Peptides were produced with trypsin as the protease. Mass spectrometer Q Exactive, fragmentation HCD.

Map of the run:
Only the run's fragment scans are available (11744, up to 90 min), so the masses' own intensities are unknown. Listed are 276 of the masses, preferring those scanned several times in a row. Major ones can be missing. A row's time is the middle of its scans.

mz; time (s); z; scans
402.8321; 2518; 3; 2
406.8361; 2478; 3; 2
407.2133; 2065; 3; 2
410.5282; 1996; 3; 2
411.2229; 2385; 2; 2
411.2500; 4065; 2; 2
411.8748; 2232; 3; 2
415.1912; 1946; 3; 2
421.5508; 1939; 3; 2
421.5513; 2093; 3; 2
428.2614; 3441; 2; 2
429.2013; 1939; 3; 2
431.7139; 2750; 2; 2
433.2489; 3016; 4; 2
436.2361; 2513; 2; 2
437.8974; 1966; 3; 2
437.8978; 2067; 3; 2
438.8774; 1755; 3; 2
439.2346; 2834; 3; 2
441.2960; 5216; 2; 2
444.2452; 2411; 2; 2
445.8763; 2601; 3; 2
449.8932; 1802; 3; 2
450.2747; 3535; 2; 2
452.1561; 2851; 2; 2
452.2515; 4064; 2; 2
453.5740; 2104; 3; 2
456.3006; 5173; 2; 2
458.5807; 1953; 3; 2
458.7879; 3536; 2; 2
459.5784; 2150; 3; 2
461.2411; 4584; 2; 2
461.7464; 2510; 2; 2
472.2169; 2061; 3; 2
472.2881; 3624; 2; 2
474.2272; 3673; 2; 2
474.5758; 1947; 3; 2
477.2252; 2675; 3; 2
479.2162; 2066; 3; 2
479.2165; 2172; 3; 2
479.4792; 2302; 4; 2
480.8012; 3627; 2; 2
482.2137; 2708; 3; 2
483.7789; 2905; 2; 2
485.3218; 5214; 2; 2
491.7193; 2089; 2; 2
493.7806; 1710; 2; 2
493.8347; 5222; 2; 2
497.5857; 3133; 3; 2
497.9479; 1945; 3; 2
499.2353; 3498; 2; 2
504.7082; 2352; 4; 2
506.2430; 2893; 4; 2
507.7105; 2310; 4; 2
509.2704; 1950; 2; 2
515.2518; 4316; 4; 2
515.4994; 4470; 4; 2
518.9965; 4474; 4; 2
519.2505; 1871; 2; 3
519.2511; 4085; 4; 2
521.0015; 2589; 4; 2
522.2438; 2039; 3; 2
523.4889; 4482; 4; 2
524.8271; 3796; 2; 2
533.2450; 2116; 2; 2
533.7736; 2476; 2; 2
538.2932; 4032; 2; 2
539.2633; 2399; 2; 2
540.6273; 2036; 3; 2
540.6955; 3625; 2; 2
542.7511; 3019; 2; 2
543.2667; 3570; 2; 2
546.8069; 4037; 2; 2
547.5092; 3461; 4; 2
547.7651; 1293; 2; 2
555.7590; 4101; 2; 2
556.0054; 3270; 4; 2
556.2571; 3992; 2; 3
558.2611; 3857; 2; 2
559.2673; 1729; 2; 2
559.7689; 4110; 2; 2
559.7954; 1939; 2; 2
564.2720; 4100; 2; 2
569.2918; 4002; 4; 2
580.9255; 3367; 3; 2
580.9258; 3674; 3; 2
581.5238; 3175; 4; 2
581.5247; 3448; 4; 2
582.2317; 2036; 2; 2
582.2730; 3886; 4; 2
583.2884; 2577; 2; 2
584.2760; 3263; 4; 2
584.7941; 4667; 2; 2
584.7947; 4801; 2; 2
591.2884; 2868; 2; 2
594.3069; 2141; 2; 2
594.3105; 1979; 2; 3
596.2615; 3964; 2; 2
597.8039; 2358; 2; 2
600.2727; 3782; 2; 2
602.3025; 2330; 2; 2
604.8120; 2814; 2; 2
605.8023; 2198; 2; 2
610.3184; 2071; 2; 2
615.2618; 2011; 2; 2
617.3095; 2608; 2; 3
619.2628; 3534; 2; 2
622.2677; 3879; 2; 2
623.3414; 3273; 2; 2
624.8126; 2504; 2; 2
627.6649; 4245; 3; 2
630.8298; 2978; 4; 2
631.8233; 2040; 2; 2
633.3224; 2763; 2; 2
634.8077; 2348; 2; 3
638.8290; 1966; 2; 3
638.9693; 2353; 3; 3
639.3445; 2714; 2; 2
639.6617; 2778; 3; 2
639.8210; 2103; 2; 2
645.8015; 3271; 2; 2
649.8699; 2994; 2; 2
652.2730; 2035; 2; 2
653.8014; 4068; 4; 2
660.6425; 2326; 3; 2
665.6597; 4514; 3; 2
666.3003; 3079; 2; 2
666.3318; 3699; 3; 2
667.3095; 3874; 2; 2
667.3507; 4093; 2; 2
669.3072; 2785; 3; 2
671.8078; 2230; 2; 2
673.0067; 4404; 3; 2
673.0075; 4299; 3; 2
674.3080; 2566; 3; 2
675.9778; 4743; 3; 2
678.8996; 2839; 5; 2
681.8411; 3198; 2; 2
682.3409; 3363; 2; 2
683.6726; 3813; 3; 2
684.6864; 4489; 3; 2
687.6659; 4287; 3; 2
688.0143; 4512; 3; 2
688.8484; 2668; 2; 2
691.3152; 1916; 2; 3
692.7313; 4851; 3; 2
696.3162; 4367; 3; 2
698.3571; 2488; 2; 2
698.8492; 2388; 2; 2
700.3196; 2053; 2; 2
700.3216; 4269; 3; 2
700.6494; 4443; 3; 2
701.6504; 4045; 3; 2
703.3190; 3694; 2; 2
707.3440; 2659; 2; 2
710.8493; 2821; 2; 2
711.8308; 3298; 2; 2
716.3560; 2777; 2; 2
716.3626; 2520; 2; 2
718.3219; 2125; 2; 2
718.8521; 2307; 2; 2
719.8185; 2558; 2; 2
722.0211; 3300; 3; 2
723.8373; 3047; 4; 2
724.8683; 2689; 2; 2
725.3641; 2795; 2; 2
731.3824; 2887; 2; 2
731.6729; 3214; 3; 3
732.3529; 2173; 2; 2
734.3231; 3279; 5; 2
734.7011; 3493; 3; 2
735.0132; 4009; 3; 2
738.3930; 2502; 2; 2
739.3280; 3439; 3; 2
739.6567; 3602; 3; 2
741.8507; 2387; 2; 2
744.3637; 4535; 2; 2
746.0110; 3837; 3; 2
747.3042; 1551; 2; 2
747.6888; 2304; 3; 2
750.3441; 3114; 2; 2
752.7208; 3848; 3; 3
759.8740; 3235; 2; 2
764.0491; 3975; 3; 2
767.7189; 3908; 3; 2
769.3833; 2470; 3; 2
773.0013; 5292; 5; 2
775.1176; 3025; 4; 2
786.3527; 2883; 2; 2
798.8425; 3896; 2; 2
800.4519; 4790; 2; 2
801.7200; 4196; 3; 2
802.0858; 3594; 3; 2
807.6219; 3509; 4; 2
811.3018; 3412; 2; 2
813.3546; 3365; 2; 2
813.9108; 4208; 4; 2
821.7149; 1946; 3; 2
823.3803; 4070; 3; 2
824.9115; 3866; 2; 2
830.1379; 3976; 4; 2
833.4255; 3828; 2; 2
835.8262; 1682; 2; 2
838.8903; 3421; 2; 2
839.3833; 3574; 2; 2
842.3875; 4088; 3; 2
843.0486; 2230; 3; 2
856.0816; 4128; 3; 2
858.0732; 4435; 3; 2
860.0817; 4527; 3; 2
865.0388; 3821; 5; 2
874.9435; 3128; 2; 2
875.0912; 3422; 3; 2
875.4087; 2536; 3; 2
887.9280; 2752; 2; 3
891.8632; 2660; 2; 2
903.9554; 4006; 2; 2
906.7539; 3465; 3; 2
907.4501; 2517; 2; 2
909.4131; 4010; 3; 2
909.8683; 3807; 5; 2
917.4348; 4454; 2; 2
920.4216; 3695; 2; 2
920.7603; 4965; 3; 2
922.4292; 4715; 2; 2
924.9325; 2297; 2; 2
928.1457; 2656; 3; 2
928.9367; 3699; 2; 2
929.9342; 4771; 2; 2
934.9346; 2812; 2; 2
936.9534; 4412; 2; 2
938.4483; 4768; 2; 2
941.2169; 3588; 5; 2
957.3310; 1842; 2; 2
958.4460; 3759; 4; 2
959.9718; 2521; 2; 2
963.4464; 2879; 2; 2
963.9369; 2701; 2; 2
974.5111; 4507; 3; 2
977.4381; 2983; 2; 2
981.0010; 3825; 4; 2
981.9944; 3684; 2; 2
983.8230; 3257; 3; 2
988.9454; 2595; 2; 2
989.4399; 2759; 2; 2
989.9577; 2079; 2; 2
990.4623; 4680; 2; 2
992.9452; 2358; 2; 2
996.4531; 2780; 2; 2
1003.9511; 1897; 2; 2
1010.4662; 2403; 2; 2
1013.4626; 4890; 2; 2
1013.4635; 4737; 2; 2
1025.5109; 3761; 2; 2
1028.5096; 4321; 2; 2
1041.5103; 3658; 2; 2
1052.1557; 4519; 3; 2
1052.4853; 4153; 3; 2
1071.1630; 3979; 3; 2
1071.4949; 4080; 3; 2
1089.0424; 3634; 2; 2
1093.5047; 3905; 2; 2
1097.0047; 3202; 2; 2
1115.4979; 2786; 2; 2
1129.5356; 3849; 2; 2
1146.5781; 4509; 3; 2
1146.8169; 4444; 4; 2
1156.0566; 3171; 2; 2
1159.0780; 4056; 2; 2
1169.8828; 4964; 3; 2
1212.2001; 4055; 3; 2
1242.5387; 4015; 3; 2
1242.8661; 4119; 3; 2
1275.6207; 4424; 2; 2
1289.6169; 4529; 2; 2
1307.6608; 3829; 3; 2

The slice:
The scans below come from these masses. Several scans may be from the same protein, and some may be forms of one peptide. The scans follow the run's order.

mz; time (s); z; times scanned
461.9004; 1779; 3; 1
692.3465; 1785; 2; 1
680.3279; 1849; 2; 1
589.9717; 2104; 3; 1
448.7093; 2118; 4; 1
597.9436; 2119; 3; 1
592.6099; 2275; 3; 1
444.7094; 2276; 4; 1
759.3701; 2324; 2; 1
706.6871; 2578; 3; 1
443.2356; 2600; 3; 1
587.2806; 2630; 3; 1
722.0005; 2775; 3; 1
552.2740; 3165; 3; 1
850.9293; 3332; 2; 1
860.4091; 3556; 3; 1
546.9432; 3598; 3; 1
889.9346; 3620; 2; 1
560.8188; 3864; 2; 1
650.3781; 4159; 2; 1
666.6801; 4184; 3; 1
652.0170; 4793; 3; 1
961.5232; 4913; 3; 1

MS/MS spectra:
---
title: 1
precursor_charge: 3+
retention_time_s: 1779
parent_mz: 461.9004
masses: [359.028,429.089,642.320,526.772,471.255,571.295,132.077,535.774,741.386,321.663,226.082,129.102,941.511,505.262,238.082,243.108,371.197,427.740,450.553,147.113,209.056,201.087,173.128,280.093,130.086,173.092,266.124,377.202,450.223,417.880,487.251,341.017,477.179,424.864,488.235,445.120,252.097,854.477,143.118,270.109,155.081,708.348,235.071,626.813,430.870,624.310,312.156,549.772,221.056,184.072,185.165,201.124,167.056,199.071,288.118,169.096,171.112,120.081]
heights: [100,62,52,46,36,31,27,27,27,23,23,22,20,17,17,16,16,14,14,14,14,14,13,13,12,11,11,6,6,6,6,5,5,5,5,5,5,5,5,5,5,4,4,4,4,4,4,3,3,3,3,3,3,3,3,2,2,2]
Annotation: {"642.320": "y5", "526.772": "y9-18^2", "471.255": "y8^2", "571.295": "y10^2", "535.774": "y9^2", "741.386": "y6", "321.663": "y5^2", "226.082": "b2-17", "129.102": "y1-18", "941.511": "y8", "505.262": "y4", "243.108": "b2", "371.197": "y6^2", "427.740": "y7^2", "147.113": "y1", "201.087": "internal AE", "173.128": "internal SL-28", "130.086": "y1-17", "173.092": "internal AE-28", "266.124": "internal HQ", "377.202": "y3", "487.251": "y4-18", "488.235": "y4-17", "854.477": "y7", "270.109": "internal AES-18", "626.813": "y11-17^2", "624.310": "y5-18", "201.124": "internal SL", "288.118": "internal AES"}
Peptide: NQAESLVHQTEK
Estimated confidence: confident, 99%

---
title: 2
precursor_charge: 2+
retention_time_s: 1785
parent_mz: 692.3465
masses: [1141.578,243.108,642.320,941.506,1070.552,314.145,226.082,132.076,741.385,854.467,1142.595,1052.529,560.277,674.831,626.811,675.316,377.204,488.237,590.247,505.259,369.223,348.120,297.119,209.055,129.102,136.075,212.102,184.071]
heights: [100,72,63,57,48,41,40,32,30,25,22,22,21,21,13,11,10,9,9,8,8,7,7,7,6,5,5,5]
The same neutral mass as scan 1, at another charge and at about the same time. Shared peaks include that scan's b2, y3, y4, y5, y6, y7 and y8.
Annotation: {"1141.578": "y10", "243.108": "b2", "642.320": "y5", "941.506": "y8", "1070.552": "y9", "314.145": "b3", "226.082": "b2-17", "741.385": "y6", "854.467": "y7", "1052.529": "y9-18", "626.811": "y11-17^2", "377.204": "y3", "488.237": "y4-17", "505.259": "y4", "297.119": "b3-17", "129.102": "y1-18"}
Peptide: NQAESLVHQTEK
Estimated confidence: confident, 99%

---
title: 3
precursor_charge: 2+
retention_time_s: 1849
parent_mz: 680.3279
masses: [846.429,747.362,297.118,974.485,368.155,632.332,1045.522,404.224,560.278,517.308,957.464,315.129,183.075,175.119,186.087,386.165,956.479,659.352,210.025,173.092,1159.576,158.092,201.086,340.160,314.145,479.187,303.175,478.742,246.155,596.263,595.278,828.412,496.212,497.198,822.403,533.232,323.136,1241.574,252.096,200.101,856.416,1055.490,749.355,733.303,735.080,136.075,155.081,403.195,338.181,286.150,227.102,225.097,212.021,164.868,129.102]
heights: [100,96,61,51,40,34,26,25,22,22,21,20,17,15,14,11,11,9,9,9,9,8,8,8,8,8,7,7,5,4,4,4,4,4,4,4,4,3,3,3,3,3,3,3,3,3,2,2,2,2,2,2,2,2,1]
Annotation: {"846.429": "y7", "747.362": "y6", "297.118": "b3-18", "974.485": "y8", "368.155": "b4-18", "632.332": "y5", "1045.522": "y9", "404.224": "y3", "517.308": "y4", "957.464": "y8-17", "315.129": "b3", "183.075": "b2-18", "175.119": "y1", "186.087": "internal AN", "386.165": "b4", "956.479": "y8-18", "173.092": "a2", "1159.576": "y10", "158.092": "y1-17", "201.086": "b2", "314.145": "internal NAQ", "303.175": "y2", "478.742": "y8-18^2", "596.263": "b6-17", "595.278": "b6-18", "828.412": "y7-18", "496.212": "b5-18", "497.198": "b5-17", "200.101": "internal AQ", "286.150": "y2-17"}
Peptide: EANAQVDDITQR
Estimated confidence: confident, 99%

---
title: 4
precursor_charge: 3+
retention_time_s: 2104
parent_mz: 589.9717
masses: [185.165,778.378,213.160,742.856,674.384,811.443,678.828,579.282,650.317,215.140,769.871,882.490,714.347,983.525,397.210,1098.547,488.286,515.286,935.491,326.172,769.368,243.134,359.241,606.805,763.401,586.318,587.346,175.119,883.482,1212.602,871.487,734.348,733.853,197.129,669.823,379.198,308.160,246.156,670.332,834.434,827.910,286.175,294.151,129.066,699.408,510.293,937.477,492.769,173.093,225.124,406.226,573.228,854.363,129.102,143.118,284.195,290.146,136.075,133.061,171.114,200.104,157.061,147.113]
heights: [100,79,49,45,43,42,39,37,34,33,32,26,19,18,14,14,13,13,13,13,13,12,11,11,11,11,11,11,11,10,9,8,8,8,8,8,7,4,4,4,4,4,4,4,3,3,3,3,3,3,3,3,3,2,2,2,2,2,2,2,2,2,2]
Annotation: {"185.165": "a2", "778.378": "y16^2", "213.160": "b2", "742.856": "y15^2", "674.384": "y6", "811.443": "y7", "678.828": "y13^2", "650.317": "y12^2", "769.871": "y16-17^2", "882.490": "y8", "714.347": "y14^2", "983.525": "y9", "1098.547": "y10", "488.286": "y4", "769.368": "y16-18^2", "359.241": "y3", "606.805": "y11^2", "587.346": "y5", "175.119": "y1", "1212.602": "y11", "734.348": "y15-17^2", "733.853": "y15-18^2", "669.823": "y13-18^2", "246.156": "y2", "827.910": "y17^2", "129.066": "internal AG", "173.093": "internal TA", "406.226": "y7^2", "143.118": "internal VA-28", "284.195": "b3", "171.114": "internal VA", "200.104": "internal AGA"}
Peptide: IVAGAGSNDTAHSVELAR
Estimated confidence: confident, 99%
Another precursor seems to contribute: EITALAPSTM(ox)K [z=2] - y1 147.113, b2 243.134, y2 294.151, y5 579.282, y7 763.401, y8 834.434, y9 935.491

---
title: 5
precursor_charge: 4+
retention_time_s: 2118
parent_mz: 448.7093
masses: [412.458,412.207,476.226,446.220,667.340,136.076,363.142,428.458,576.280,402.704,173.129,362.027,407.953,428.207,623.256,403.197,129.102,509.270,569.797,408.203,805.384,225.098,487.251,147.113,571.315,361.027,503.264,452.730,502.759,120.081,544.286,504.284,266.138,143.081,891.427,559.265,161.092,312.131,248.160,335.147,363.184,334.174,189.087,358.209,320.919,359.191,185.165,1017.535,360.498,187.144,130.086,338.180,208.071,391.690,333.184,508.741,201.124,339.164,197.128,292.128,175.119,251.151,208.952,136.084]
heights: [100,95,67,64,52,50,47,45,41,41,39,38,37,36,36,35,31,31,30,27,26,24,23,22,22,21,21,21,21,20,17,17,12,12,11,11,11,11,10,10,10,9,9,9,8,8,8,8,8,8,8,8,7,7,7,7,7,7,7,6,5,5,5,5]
Annotation: {"476.226": "b4-18", "446.220": "y7^2", "667.340": "y5", "136.076": "Imm-Y", "363.142": "b3-18", "576.280": "y9^2", "402.704": "y6^2", "623.256": "b5-18", "129.102": "y1-18", "487.251": "y4-17", "147.113": "y1", "503.264": "y8^2 M+1", "502.759": "y8^2", "504.284": "y4", "891.427": "y7", "312.131": "b5-18^2", "248.160": "y2", "334.174": "y5^2", "358.209": "y3-18", "359.191": "y3-17", "130.086": "y1-17", "338.180": "internal LSH"}
Peptide: ENHLM(ox)M(ox)LSHYQQTK
Estimated confidence: confident, 99%

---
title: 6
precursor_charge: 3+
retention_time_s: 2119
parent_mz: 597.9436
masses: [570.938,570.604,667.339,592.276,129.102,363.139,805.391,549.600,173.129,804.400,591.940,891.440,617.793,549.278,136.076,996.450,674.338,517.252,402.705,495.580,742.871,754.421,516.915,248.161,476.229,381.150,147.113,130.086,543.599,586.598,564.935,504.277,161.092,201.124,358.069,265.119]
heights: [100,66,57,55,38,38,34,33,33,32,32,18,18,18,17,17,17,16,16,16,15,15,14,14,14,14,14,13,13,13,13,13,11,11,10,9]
The same neutral mass as scan 5, in a different charge state and at about the same time. Recurring here: that scan's y1, y2, y4, y5, y6^2 and y7.
Annotation: {"667.339": "y5", "592.276": "precursor-18^3 M+1", "129.102": "y1-18", "363.139": "b3-18", "804.400": "y6", "591.940": "precursor-18^3", "891.440": "y7", "136.076": "Imm-Y", "517.252": "y12^3 M+1", "402.705": "y6^2", "516.915": "y12^3", "248.161": "y2", "476.229": "b4-18", "381.150": "b3", "147.113": "y1", "130.086": "y1-17", "504.277": "y4"}
Peptide: ENHLM(ox)M(ox)LSHYQQTK
Estimated confidence: confident, 99%

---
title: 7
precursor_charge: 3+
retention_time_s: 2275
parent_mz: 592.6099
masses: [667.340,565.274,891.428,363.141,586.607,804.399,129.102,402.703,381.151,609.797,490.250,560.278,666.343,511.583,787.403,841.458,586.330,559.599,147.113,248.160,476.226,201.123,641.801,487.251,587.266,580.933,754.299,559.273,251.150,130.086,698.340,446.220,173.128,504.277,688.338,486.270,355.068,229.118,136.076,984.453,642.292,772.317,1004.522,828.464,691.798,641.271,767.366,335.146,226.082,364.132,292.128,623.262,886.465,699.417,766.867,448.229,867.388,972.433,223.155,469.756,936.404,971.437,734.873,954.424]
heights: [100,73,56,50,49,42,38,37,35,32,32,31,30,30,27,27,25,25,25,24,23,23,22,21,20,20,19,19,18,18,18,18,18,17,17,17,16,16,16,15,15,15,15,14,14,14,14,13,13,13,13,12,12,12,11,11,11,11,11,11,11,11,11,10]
Relative to scan 5, this peptide measures about 16.00 Da lighter. Recurring here: scan 5's y1, y2, y4, y5, y6^2, y7 and y7^2.
Annotation: {"667.340": "y5", "891.428": "y7", "363.141": "b3-18", "586.607": "precursor-18^3", "804.399": "y6", "129.102": "y1-18", "402.703": "y6^2", "381.151": "b3", "609.797": "y10-64^2", "666.343": "y11-64^2", "511.583": "y12^3", "147.113": "y1", "248.160": "y2", "476.226": "b4-18", "201.123": "internal LS", "641.801": "y10^2", "487.251": "y4-17", "754.299": "b6-18", "559.273": "y9-18^2", "251.150": "internal HL", "130.086": "y1-17", "698.340": "y11^2", "446.220": "y7^2", "173.128": "internal LS-28", "504.277": "y4", "486.270": "y4-18", "136.076": "Imm-Y", "772.317": "b6", "1004.522": "y8", "691.798": "b11-18^2", "641.271": "b5", "767.366": "y12^2 M+1", "226.082": "b2-18", "292.128": "internal YQ", "623.262": "b5-18", "766.867": "y12^2", "867.388": "b7-18", "972.433": "b8", "223.155": "internal HL-28", "734.873": "y12-64^2", "954.424": "b8-18"}
Peptide: ENHLM(ox)MLSHYQQTK
Estimated confidence: confident, 98%

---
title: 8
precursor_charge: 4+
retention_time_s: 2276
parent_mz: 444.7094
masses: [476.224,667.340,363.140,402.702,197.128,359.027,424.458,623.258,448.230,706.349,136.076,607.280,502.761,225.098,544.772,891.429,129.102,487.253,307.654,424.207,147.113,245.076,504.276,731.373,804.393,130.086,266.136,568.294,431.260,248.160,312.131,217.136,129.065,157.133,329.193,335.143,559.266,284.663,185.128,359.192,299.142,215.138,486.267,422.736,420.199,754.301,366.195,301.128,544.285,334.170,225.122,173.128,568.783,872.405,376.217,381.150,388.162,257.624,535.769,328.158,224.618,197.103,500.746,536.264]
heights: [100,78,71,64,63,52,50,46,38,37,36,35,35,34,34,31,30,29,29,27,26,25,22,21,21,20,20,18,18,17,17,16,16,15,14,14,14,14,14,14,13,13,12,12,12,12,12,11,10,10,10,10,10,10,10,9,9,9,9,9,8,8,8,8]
The same neutral mass as scan 7, at another charge and at about the same time. Recurring here: scan 7's b3, y1, y2, y4, y5, y6, y6^2 and y7.
Annotation: {"476.224": "b4-18", "667.340": "y5", "363.140": "b3-18", "402.702": "y6^2", "623.258": "b5-18", "136.076": "Imm-Y", "502.761": "y8^2", "225.098": "internal SH", "891.429": "y7", "129.102": "y1-18", "487.253": "y4-17", "147.113": "y1", "504.276": "y4", "804.393": "y6", "130.086": "y1-17", "248.160": "y2", "312.131": "b5-18^2", "359.192": "y3-17", "486.267": "y4-18", "754.301": "b6-18", "301.128": "internal HY", "334.170": "y5^2", "376.217": "y3", "381.150": "b3", "388.162": "internal SHY", "197.103": "internal SH-28"}
Peptide: ENHLM(ox)MLSHYQQTK
Estimated confidence: probable, 95%
Other possibilities: ENHLMM(ox)LSHYQQTK, unlikely, 5%
Same sequence; the site is what is uncertain.

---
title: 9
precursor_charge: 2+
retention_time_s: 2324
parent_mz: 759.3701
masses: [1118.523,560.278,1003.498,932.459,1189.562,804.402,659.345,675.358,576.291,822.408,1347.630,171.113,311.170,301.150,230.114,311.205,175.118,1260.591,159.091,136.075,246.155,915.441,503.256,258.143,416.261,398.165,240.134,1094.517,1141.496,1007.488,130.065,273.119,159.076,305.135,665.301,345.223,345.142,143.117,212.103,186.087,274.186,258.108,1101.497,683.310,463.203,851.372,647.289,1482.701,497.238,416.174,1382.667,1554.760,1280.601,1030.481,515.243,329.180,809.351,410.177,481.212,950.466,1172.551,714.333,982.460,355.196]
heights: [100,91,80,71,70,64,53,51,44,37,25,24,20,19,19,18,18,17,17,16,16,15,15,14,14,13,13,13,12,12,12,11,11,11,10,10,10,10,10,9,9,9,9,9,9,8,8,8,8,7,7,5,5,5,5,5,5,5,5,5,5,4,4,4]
Annotation: {"1118.523": "y10", "1003.498": "y9", "932.459": "y8", "1189.562": "y11", "804.402": "y7", "675.358": "y6", "576.291": "y5", "1347.630": "y13", "171.113": "b2", "311.170": "b4-18", "301.150": "internal ASAA", "230.114": "internal ASA", "175.118": "y1", "1260.591": "y12", "915.441": "y8-17", "258.143": "b3", "416.261": "y4", "240.134": "b3-18", "159.076": "internal AS", "345.223": "y3", "345.142": "internal SAAD", "143.117": "a2", "212.103": "internal ASA-18", "274.186": "y2", "258.108": "internal QE", "1101.497": "y10-17", "497.238": "b6-18", "515.243": "b6", "329.180": "b4", "714.333": "b8"}
Peptide: VASAADAQEVC(cam)AAVR
Estimated confidence: confident, 99%

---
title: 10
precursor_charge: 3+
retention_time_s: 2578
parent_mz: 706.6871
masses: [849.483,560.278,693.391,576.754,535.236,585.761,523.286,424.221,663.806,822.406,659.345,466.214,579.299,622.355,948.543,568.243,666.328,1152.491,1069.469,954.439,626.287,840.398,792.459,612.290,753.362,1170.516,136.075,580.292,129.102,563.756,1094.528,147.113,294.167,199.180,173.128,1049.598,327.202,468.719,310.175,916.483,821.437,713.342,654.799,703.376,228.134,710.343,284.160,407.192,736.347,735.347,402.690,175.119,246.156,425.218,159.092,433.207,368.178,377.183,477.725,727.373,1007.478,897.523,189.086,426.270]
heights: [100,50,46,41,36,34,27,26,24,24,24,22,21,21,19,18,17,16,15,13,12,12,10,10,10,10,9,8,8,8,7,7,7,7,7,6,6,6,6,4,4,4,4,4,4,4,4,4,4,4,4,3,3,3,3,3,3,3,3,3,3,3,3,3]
Annotation: {"849.483": "y8", "693.391": "y6", "576.754": "b11-18^2", "535.236": "b10^2", "585.761": "b11^2", "523.286": "y4", "424.221": "y3", "663.806": "b13^2", "466.214": "b4", "579.299": "b5", "622.355": "y5", "948.543": "y9", "666.328": "b6", "1152.491": "b11-18", "1069.469": "b10", "954.439": "b9", "626.287": "b12-18^2", "840.398": "b8", "792.459": "y7", "753.362": "b7", "1170.516": "b11", "136.075": "Imm-Y", "129.102": "y1-18", "147.113": "y1", "294.167": "b2", "1049.598": "y10", "327.202": "internal VGVA", "468.719": "b9-18^2", "310.175": "y2", "713.342": "b14^2", "654.799": "b13-18^2", "228.134": "internal GVA", "407.192": "y3-17", "735.347": "b7-18", "368.178": "b7-18^2", "377.183": "b7^2", "477.725": "b9^2"}
Peptide: RHGDISSSNDTVGVAVVNYK
Estimated confidence: confident, 99%

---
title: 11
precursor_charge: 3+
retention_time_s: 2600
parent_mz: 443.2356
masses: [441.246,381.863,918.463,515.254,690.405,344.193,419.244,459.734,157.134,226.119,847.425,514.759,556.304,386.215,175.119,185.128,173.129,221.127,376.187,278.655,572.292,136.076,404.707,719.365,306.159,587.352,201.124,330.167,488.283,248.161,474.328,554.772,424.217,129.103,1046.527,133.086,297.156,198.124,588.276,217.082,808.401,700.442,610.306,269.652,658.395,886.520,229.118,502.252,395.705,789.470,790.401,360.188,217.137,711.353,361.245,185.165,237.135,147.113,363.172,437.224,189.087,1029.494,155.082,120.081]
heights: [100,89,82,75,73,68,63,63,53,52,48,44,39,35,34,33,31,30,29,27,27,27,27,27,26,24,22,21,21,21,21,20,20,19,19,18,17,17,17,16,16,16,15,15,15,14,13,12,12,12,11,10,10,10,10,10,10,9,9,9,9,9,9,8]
Annotation: {"381.863": "y10^3", "918.463": "y8", "515.254": "y9-17^2", "419.244": "y3", "459.734": "y8^2", "157.134": "a2", "226.119": "internal PQ", "847.425": "y7", "556.304": "y4", "175.119": "y1", "185.128": "b2", "278.655": "y4^2", "572.292": "y10^2", "136.076": "Imm-Y", "719.365": "y5", "306.159": "y2", "424.217": "y7^2", "1046.527": "y9", "297.156": "internal APQ", "198.124": "internal PQ-28", "588.276": "internal PQAGAY", "395.705": "y6^2", "790.401": "y6", "360.188": "y5^2", "1029.494": "y9-17"}
Peptide: LAPQAGAYHLMR
Estimated confidence: confident, 99%

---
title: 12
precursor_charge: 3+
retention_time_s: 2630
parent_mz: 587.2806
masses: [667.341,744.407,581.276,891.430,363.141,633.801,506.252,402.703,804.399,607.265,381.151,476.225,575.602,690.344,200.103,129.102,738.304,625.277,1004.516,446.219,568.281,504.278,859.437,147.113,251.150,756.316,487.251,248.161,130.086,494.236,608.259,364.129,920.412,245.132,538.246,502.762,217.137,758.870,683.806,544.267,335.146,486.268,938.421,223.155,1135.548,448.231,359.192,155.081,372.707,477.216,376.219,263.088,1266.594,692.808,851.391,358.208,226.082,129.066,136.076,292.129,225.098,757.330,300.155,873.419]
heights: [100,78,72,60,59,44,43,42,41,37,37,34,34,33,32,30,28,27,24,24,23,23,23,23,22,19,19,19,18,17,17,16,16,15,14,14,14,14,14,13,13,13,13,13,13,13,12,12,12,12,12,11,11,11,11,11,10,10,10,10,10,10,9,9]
Compared with scan 7, the neutral mass is about 15.99 Da lighter. Shared peaks include scan 7's y2, y4, y5, y6, y6^2, y7, y7^2 and y8. Moved by the same mass, divided by the ion's charge: scan 7's b5 to 625.277, b6 to 756.316, y10^2 to 633.801, y11^2 to 690.344, y12^2 to 758.870.
Annotation: {"667.341": "y5", "581.276": "precursor-18^3", "891.430": "y7", "363.141": "b3-18", "633.801": "y10^2", "506.252": "y12^3", "402.703": "y6^2", "804.399": "y6", "607.265": "b5-18", "381.151": "b3", "476.225": "b4-18", "690.344": "y11^2", "129.102": "y1-18", "738.304": "b6-18", "625.277": "b5", "1004.516": "y8", "446.219": "y7^2", "568.281": "y9^2", "504.278": "y4", "147.113": "y1", "251.150": "internal HL", "756.316": "b6", "487.251": "y4-17", "248.161": "y2", "130.086": "y1-17", "494.236": "b4", "364.129": "b3-17", "245.132": "internal LM", "538.246": "b9-18^2", "502.762": "y8^2", "217.137": "internal LM-28", "758.870": "y12^2", "683.806": "b11-18^2", "544.267": "y13^3", "486.268": "y4-18", "938.421": "b8-18", "223.155": "internal HL-28", "1135.548": "y9", "359.192": "y3-17", "376.219": "y3", "263.088": "internal MM", "1266.594": "y10", "692.808": "b11^2", "851.391": "b7-18", "358.208": "y3-18", "226.082": "b2-18", "136.076": "Imm-Y", "292.129": "internal YQ", "225.098": "internal SH", "873.419": "y7-18"}
Peptide: ENHLMMLSHYQQTK
Estimated confidence: confident, 99%

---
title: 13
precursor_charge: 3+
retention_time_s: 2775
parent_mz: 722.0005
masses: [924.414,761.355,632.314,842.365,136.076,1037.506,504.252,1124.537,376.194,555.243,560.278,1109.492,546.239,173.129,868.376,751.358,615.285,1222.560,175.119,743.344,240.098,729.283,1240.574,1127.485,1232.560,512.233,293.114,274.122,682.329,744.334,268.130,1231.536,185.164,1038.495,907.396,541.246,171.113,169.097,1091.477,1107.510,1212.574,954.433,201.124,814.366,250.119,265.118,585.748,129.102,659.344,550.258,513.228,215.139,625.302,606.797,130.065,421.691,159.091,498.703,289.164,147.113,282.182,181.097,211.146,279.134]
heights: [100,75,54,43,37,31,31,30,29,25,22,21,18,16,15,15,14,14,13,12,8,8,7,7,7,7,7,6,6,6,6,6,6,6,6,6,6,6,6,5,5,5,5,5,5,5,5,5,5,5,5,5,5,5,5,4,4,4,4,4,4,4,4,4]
Annotation: {"924.414": "y7", "761.355": "y6", "632.314": "y5", "842.365": "b7", "136.076": "Imm-Y", "1037.506": "y8", "504.252": "y4", "1124.537": "y9", "376.194": "y3", "555.243": "b10-18^2", "1109.492": "b10-18", "173.129": "internal SL-28", "615.285": "y5-17", "1222.560": "b11-18", "175.119": "y1", "743.344": "y6-18", "1240.574": "b11", "1127.485": "b10", "512.233": "b4", "293.114": "internal YE", "274.122": "b2", "682.329": "b6", "744.334": "y6-17", "907.396": "y7-17", "171.113": "internal LG", "1107.510": "y9-17", "201.124": "internal SL", "814.366": "a7", "265.118": "internal YE-28", "625.302": "b5", "421.691": "b7^2", "289.164": "y2"}
Peptide: IC(cam)THLGC(cam)PTSLYEQQSNR
Estimated confidence: confident, 99%

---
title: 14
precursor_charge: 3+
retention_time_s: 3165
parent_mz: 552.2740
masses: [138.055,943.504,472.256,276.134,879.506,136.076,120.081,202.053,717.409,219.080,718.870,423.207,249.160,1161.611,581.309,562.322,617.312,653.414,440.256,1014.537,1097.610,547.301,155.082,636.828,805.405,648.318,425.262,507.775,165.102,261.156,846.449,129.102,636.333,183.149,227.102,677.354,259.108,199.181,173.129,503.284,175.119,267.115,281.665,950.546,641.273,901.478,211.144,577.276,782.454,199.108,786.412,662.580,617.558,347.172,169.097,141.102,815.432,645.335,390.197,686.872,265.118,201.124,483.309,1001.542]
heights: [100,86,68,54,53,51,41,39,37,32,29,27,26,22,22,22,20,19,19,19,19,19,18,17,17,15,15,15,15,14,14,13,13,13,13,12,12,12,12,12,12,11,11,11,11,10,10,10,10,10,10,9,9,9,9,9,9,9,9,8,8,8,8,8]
Annotation: {"943.504": "y8", "472.256": "y8^2", "879.506": "y8-64", "120.081": "Imm-F", "717.409": "y6", "219.080": "b2", "718.870": "y12^2", "1161.611": "y10", "581.309": "y10^2", "653.414": "y6-64", "440.256": "y8-64^2", "1014.537": "y9", "1097.610": "y10-64", "547.301": "y4", "155.082": "b2-64", "636.828": "y11-17^2", "648.318": "b6-64", "507.775": "y9^2", "846.449": "y7", "129.102": "y1-18", "636.333": "y11-18^2", "950.546": "y9-64", "641.273": "b5", "577.276": "b5-64", "782.454": "y7-64", "347.172": "internal QFA", "645.335": "y11^2", "686.872": "y12-64^2"}
Peptide: AM(ox)FQFAPEGIM(ox)RPK
Estimated confidence: confident, 99%

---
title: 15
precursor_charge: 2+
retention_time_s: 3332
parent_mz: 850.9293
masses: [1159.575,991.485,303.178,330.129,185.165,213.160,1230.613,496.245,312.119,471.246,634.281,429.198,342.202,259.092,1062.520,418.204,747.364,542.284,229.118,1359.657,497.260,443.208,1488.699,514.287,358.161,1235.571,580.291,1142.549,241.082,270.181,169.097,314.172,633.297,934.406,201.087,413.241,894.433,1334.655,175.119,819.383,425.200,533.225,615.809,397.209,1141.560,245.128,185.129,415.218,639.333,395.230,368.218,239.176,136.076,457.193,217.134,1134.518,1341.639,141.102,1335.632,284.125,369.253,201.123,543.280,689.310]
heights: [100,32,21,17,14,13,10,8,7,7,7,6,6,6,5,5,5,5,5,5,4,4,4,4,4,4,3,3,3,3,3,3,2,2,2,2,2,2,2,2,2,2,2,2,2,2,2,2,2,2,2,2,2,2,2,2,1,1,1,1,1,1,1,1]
Annotation: {"1159.575": "y10", "991.485": "y8", "303.178": "y2", "330.129": "internal EEA", "185.165": "a2", "213.160": "b2", "1230.613": "y11", "496.245": "y8^2", "312.119": "internal EEA-18", "471.246": "b4", "634.281": "y5", "429.198": "internal VEEA", "342.202": "b3", "259.092": "internal EE", "1062.520": "y9", "418.204": "y3", "747.364": "y6", "542.284": "b5", "229.118": "internal VE", "1359.657": "y12", "1488.699": "y13", "514.287": "a5", "358.161": "internal VEE", "580.291": "y10^2", "1142.549": "y10-17", "241.082": "internal EE-18", "169.097": "internal AP", "201.087": "internal EA", "894.433": "y7", "175.119": "y1", "615.809": "y11^2", "1141.560": "y10-18", "245.128": "internal PF", "639.333": "b6", "217.134": "internal PF-28", "1341.639": "y12-18", "141.102": "internal AP-28", "201.123": "internal VE-28", "689.310": "internal PFLTDD"}
Peptide: LVEEAPAPFLTDDQR
Estimated confidence: confident, 99%

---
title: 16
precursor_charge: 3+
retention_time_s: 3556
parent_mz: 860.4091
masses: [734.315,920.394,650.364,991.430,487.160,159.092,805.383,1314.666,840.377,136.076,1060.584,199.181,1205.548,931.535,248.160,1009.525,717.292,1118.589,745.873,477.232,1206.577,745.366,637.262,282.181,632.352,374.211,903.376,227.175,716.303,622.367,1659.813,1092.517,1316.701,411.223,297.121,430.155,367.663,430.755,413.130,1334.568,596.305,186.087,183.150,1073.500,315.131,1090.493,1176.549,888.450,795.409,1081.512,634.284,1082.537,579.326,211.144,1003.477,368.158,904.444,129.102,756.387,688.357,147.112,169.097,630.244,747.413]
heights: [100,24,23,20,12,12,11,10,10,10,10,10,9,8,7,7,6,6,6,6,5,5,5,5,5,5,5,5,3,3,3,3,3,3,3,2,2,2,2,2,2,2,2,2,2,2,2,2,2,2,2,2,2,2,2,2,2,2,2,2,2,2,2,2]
Annotation: {"734.315": "y6", "920.394": "y7", "650.364": "b7", "991.430": "y8", "487.160": "internal PC(cam)ND", "159.092": "Imm-W", "1060.584": "b11", "931.535": "b10", "248.160": "y2", "717.292": "y6-17", "745.873": "b15^2 M+1", "477.232": "y4", "745.366": "b15^2", "637.262": "y5", "282.181": "internal APL", "632.352": "b7-18", "374.211": "b8^2", "903.376": "y7-17", "716.303": "y6-18", "622.367": "a7", "1659.813": "b17", "411.223": "internal PLAE", "297.121": "internal EGQ-18", "430.155": "internal GQED", "367.663": "y6^2", "430.755": "b9^2", "1334.568": "y11", "596.305": "internal PLAEGQ", "186.087": "internal GQ", "183.150": "internal PL-28", "315.131": "internal EGQ", "1090.493": "y9", "579.326": "b6", "211.144": "internal PL", "129.102": "y1-18", "147.112": "y1", "169.097": "internal AP", "747.413": "b8"}
Peptide: ALHSLGAPLAEGQEDVAWPC(cam)NDTK
Estimated confidence: confident, 99%

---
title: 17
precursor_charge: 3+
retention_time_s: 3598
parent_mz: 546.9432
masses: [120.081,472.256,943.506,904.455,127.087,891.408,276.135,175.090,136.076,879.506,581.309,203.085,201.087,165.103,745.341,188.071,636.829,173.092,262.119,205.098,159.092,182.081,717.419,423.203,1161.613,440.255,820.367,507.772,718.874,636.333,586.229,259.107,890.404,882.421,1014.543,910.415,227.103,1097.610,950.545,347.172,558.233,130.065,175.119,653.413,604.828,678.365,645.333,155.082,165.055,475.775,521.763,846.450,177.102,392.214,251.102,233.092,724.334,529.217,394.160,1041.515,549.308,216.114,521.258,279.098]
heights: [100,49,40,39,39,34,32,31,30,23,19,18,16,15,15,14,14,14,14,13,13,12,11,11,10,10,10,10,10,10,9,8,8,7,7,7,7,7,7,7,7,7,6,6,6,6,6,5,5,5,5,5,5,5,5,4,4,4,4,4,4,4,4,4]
Against scan 14, this peptide measures about 15.99 Da lighter. Shared peaks include that scan's y8, y8^2, y9, y9^2, y10, y10^2, y11^2 and y12^2. Moved by the same mass: that scan's b2 to 203.085.
Annotation: {"120.081": "Imm-F", "472.256": "y8^2", "943.506": "y8", "175.090": "a2", "879.506": "y8-64", "581.309": "y10^2", "203.085": "b2", "636.829": "y11-17^2", "423.203": "internal FQF", "1161.613": "y10", "440.255": "y8-64^2", "507.772": "y9^2", "718.874": "y12^2", "636.333": "y11-18^2", "1014.543": "y9", "1097.610": "y10-64", "950.545": "y9-64", "347.172": "internal QFA", "653.413": "y6-64", "645.333": "y11^2", "475.775": "y9-64^2", "846.450": "y7", "549.308": "y10-64^2"}
Peptide: AMFQFAPEGIM(ox)RPK
Estimated confidence: confident, 99%

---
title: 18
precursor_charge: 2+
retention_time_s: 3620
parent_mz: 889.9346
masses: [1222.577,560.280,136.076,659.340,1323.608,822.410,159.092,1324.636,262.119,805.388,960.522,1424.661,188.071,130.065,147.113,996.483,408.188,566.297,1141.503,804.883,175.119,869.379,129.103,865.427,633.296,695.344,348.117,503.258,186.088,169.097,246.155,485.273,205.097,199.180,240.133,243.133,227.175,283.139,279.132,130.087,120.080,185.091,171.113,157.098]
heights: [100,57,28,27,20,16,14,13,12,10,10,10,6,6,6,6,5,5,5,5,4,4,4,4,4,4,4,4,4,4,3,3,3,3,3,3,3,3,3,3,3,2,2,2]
Annotation: {"1222.577": "y10", "136.076": "Imm-Y", "1323.608": "y11", "1424.661": "y12", "996.483": "y8", "566.297": "y4", "804.883": "y14^2", "175.119": "y1", "865.427": "y7", "695.344": "y5", "185.091": "internal PS", "171.113": "b2", "157.098": "internal PS-28"}
Peptide: IGPSTTPEMAVEYVER
Estimated confidence: confident, 99%

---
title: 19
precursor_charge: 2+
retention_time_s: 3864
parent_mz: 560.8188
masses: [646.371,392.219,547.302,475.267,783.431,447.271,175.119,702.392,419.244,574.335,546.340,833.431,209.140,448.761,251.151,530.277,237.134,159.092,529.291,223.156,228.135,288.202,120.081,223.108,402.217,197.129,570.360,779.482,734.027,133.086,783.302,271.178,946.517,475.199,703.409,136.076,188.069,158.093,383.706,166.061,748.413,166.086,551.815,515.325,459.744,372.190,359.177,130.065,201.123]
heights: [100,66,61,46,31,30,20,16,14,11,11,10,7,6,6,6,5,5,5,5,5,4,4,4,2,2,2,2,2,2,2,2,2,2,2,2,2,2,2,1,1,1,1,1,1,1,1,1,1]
Annotation: {"646.371": "y5", "392.219": "y6^2", "547.302": "y4", "475.267": "b4", "783.431": "y6", "447.271": "a4", "175.119": "y1", "702.392": "b6", "419.244": "y3", "574.335": "b5", "546.340": "a5", "833.431": "b7", "209.140": "internal HV-28", "448.761": "y7^2", "251.151": "internal LH", "530.277": "y4-17", "237.134": "internal HV", "529.291": "y4-18", "223.156": "internal LH-28", "228.135": "internal VQ", "288.202": "y2", "402.217": "y3-17", "197.129": "a2", "271.178": "y2-17", "946.517": "b8", "158.093": "y1-17", "383.706": "y6-17^2", "551.815": "precursor-18^2", "359.177": "internal VQM"}
Peptide: (pyro)-QLLHVQMLR
Estimated confidence: confident, 99%

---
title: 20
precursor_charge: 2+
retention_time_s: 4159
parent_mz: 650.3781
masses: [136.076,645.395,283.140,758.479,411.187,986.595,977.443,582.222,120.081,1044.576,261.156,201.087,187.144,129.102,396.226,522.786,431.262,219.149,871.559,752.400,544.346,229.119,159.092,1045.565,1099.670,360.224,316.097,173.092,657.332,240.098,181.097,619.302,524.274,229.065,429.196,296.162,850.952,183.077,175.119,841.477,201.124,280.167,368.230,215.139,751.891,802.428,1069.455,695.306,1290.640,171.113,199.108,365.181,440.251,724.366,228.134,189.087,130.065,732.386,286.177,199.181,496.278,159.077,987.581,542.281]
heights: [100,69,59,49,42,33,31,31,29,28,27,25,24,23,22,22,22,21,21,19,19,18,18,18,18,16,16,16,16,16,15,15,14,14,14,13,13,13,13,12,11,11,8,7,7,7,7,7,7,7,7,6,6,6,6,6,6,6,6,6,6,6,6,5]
Annotation: {"645.395": "y6", "758.479": "y7", "411.187": "b4-18", "986.595": "y9", "261.156": "y2", "201.087": "b2", "129.102": "y1-18", "431.262": "y4", "871.559": "y8", "544.346": "y5", "1099.670": "y10", "360.224": "y3", "173.092": "a2", "524.274": "b5-18", "429.196": "b4", "296.162": "b3-18", "183.077": "b2-18", "286.177": "a3", "542.281": "b5"}
Peptide: EALDLITIAVNK
Estimated confidence: confident, 99%

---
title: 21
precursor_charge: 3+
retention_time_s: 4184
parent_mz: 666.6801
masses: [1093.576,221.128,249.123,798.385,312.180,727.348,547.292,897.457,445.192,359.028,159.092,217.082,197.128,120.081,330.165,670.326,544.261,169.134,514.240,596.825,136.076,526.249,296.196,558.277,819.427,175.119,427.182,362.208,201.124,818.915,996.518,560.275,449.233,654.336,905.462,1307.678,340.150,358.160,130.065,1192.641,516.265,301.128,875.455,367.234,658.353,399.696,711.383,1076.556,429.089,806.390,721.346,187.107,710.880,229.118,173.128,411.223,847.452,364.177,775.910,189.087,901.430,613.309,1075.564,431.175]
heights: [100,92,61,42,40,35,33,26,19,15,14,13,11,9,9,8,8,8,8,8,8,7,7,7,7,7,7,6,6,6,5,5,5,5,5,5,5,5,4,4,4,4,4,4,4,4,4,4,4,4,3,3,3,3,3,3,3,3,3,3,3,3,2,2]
Annotation: {"1093.576": "y11", "221.128": "a2", "249.123": "b2", "798.385": "y8", "312.180": "y2", "727.348": "y7", "547.292": "y11^2", "897.457": "y9", "445.192": "internal SELD", "217.082": "internal SE", "197.128": "internal VP", "120.081": "Imm-F", "330.165": "internal ISE", "670.326": "y6", "169.134": "internal VP-28", "514.240": "y4", "596.825": "y12^2", "296.196": "internal VPV", "175.119": "y1", "362.208": "b3", "201.124": "internal IS", "818.915": "y16^2", "996.518": "y10", "560.275": "b5-18", "449.233": "b4", "654.336": "y13^2", "905.462": "b8", "1307.678": "y13", "340.150": "internal ELD-18", "358.160": "internal ELD", "1192.641": "y12", "875.455": "y17^2", "367.234": "internal PVVA", "399.696": "y8^2", "711.383": "y14^2 M+1", "1076.556": "y11-17", "806.390": "b7", "187.107": "internal VS", "710.880": "y14^2", "229.118": "internal LD", "173.128": "internal IS-28", "411.223": "internal DVPV", "364.177": "y7^2", "189.087": "internal SE-28", "613.309": "y5", "1075.564": "y11-18"}
Peptide: TFISELDVPVVAGGVSDHR
Estimated confidence: confident, 99%

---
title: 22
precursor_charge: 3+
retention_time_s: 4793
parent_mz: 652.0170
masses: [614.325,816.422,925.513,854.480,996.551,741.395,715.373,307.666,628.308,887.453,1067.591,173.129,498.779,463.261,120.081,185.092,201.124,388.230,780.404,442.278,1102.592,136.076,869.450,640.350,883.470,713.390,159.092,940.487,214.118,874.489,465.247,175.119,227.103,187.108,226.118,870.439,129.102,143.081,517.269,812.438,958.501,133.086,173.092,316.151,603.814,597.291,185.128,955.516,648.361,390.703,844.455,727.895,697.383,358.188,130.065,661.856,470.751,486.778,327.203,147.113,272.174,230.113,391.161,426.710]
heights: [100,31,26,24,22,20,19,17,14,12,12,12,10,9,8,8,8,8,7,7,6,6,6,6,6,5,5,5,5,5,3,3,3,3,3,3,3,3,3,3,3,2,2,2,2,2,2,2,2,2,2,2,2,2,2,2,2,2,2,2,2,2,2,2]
Annotation: {"614.325": "y5", "816.422": "y7", "925.513": "b8", "854.480": "b7", "996.551": "b9", "741.395": "b6", "715.373": "y6", "307.666": "y5^2", "628.308": "b5", "887.453": "y8", "1067.591": "b10", "498.779": "b9^2", "463.261": "b8^2", "388.230": "y3", "136.076": "Imm-Y", "869.450": "y8-18", "940.487": "y9-18", "214.118": "internal VN", "465.247": "b4", "175.119": "y1", "227.103": "internal PE", "187.108": "a2", "870.439": "y8-17", "143.081": "internal AA", "517.269": "y4", "958.501": "y9", "173.092": "internal AT", "185.128": "internal IA", "358.188": "y6^2", "661.856": "b13-18^2", "470.751": "y9-18^2", "327.203": "internal IAAA"}
Peptide: DVLHYLIAAAATTPEVNR
Estimated confidence: confident, 99%

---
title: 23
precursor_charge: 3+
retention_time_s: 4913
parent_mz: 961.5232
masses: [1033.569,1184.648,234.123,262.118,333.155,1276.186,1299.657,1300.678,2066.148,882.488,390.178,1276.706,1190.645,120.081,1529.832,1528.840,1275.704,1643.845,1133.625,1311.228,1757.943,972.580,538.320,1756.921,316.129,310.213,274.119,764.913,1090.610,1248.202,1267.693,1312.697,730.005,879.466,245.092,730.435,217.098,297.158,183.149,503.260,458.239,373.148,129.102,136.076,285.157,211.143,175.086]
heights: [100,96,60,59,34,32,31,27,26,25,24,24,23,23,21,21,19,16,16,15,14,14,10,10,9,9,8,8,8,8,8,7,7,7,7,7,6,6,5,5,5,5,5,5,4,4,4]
Annotation: {"1033.569": "y18^2", "1184.648": "y10", "234.123": "a2", "262.118": "b2", "333.155": "b3", "1299.657": "y11", "2066.148": "y18", "390.178": "b4", "1190.645": "y21^2", "120.081": "Imm-F", "1529.832": "y13 M+1", "1528.840": "y13", "1275.704": "y23^2", "1643.845": "y14", "1133.625": "y20^2", "1311.228": "y24^2", "972.580": "y8", "538.320": "internal PLVLD", "1756.921": "y15", "316.129": "b3-17", "310.213": "internal PLV", "764.913": "y13^2", "245.092": "b2-17", "730.435": "y6", "183.149": "internal IP-28", "503.260": "b5", "373.148": "b4-17", "285.157": "internal GLN", "211.143": "internal IP"}
Peptide: NFAGLNSIPLVLDTKDPDEIVETLIR
Estimated confidence: confident, 99%

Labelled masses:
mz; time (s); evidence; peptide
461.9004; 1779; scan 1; NQAESLVHQTEK
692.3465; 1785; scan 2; NQAESLVHQTEK
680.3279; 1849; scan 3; EANAQVDDITQR
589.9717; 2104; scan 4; IVAGAGSNDTAHSVELAR
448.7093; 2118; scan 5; ENHLM(ox)M(ox)LSHYQQTK
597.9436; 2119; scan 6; ENHLM(ox)M(ox)LSHYQQTK
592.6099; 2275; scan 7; ENHLM(ox)MLSHYQQTK
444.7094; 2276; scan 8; ENHLM(ox)MLSHYQQTK (site uncertain)
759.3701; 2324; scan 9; VASAADAQEVC(cam)AAVR
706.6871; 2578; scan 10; RHGDISSSNDTVGVAVVNYK
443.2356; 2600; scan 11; LAPQAGAYHLMR
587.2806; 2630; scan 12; ENHLMMLSHYQQTK
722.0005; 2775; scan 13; IC(cam)THLGC(cam)PTSLYEQQSNR
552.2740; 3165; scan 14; AM(ox)FQFAPEGIM(ox)RPK
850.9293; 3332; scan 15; LVEEAPAPFLTDDQR
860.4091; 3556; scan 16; ALHSLGAPLAEGQEDVAWPC(cam)NDTK
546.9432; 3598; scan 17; AMFQFAPEGIM(ox)RPK
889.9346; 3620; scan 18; IGPSTTPEMAVEYVER
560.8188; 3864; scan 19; (pyro)-QLLHVQMLR
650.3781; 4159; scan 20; EALDLITIAVNK
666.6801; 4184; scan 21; TFISELDVPVVAGGVSDHR
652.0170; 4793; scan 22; DVLHYLIAAAATTPEVNR
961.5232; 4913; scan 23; NFAGLNSIPLVLDTKDPDEIVETLIR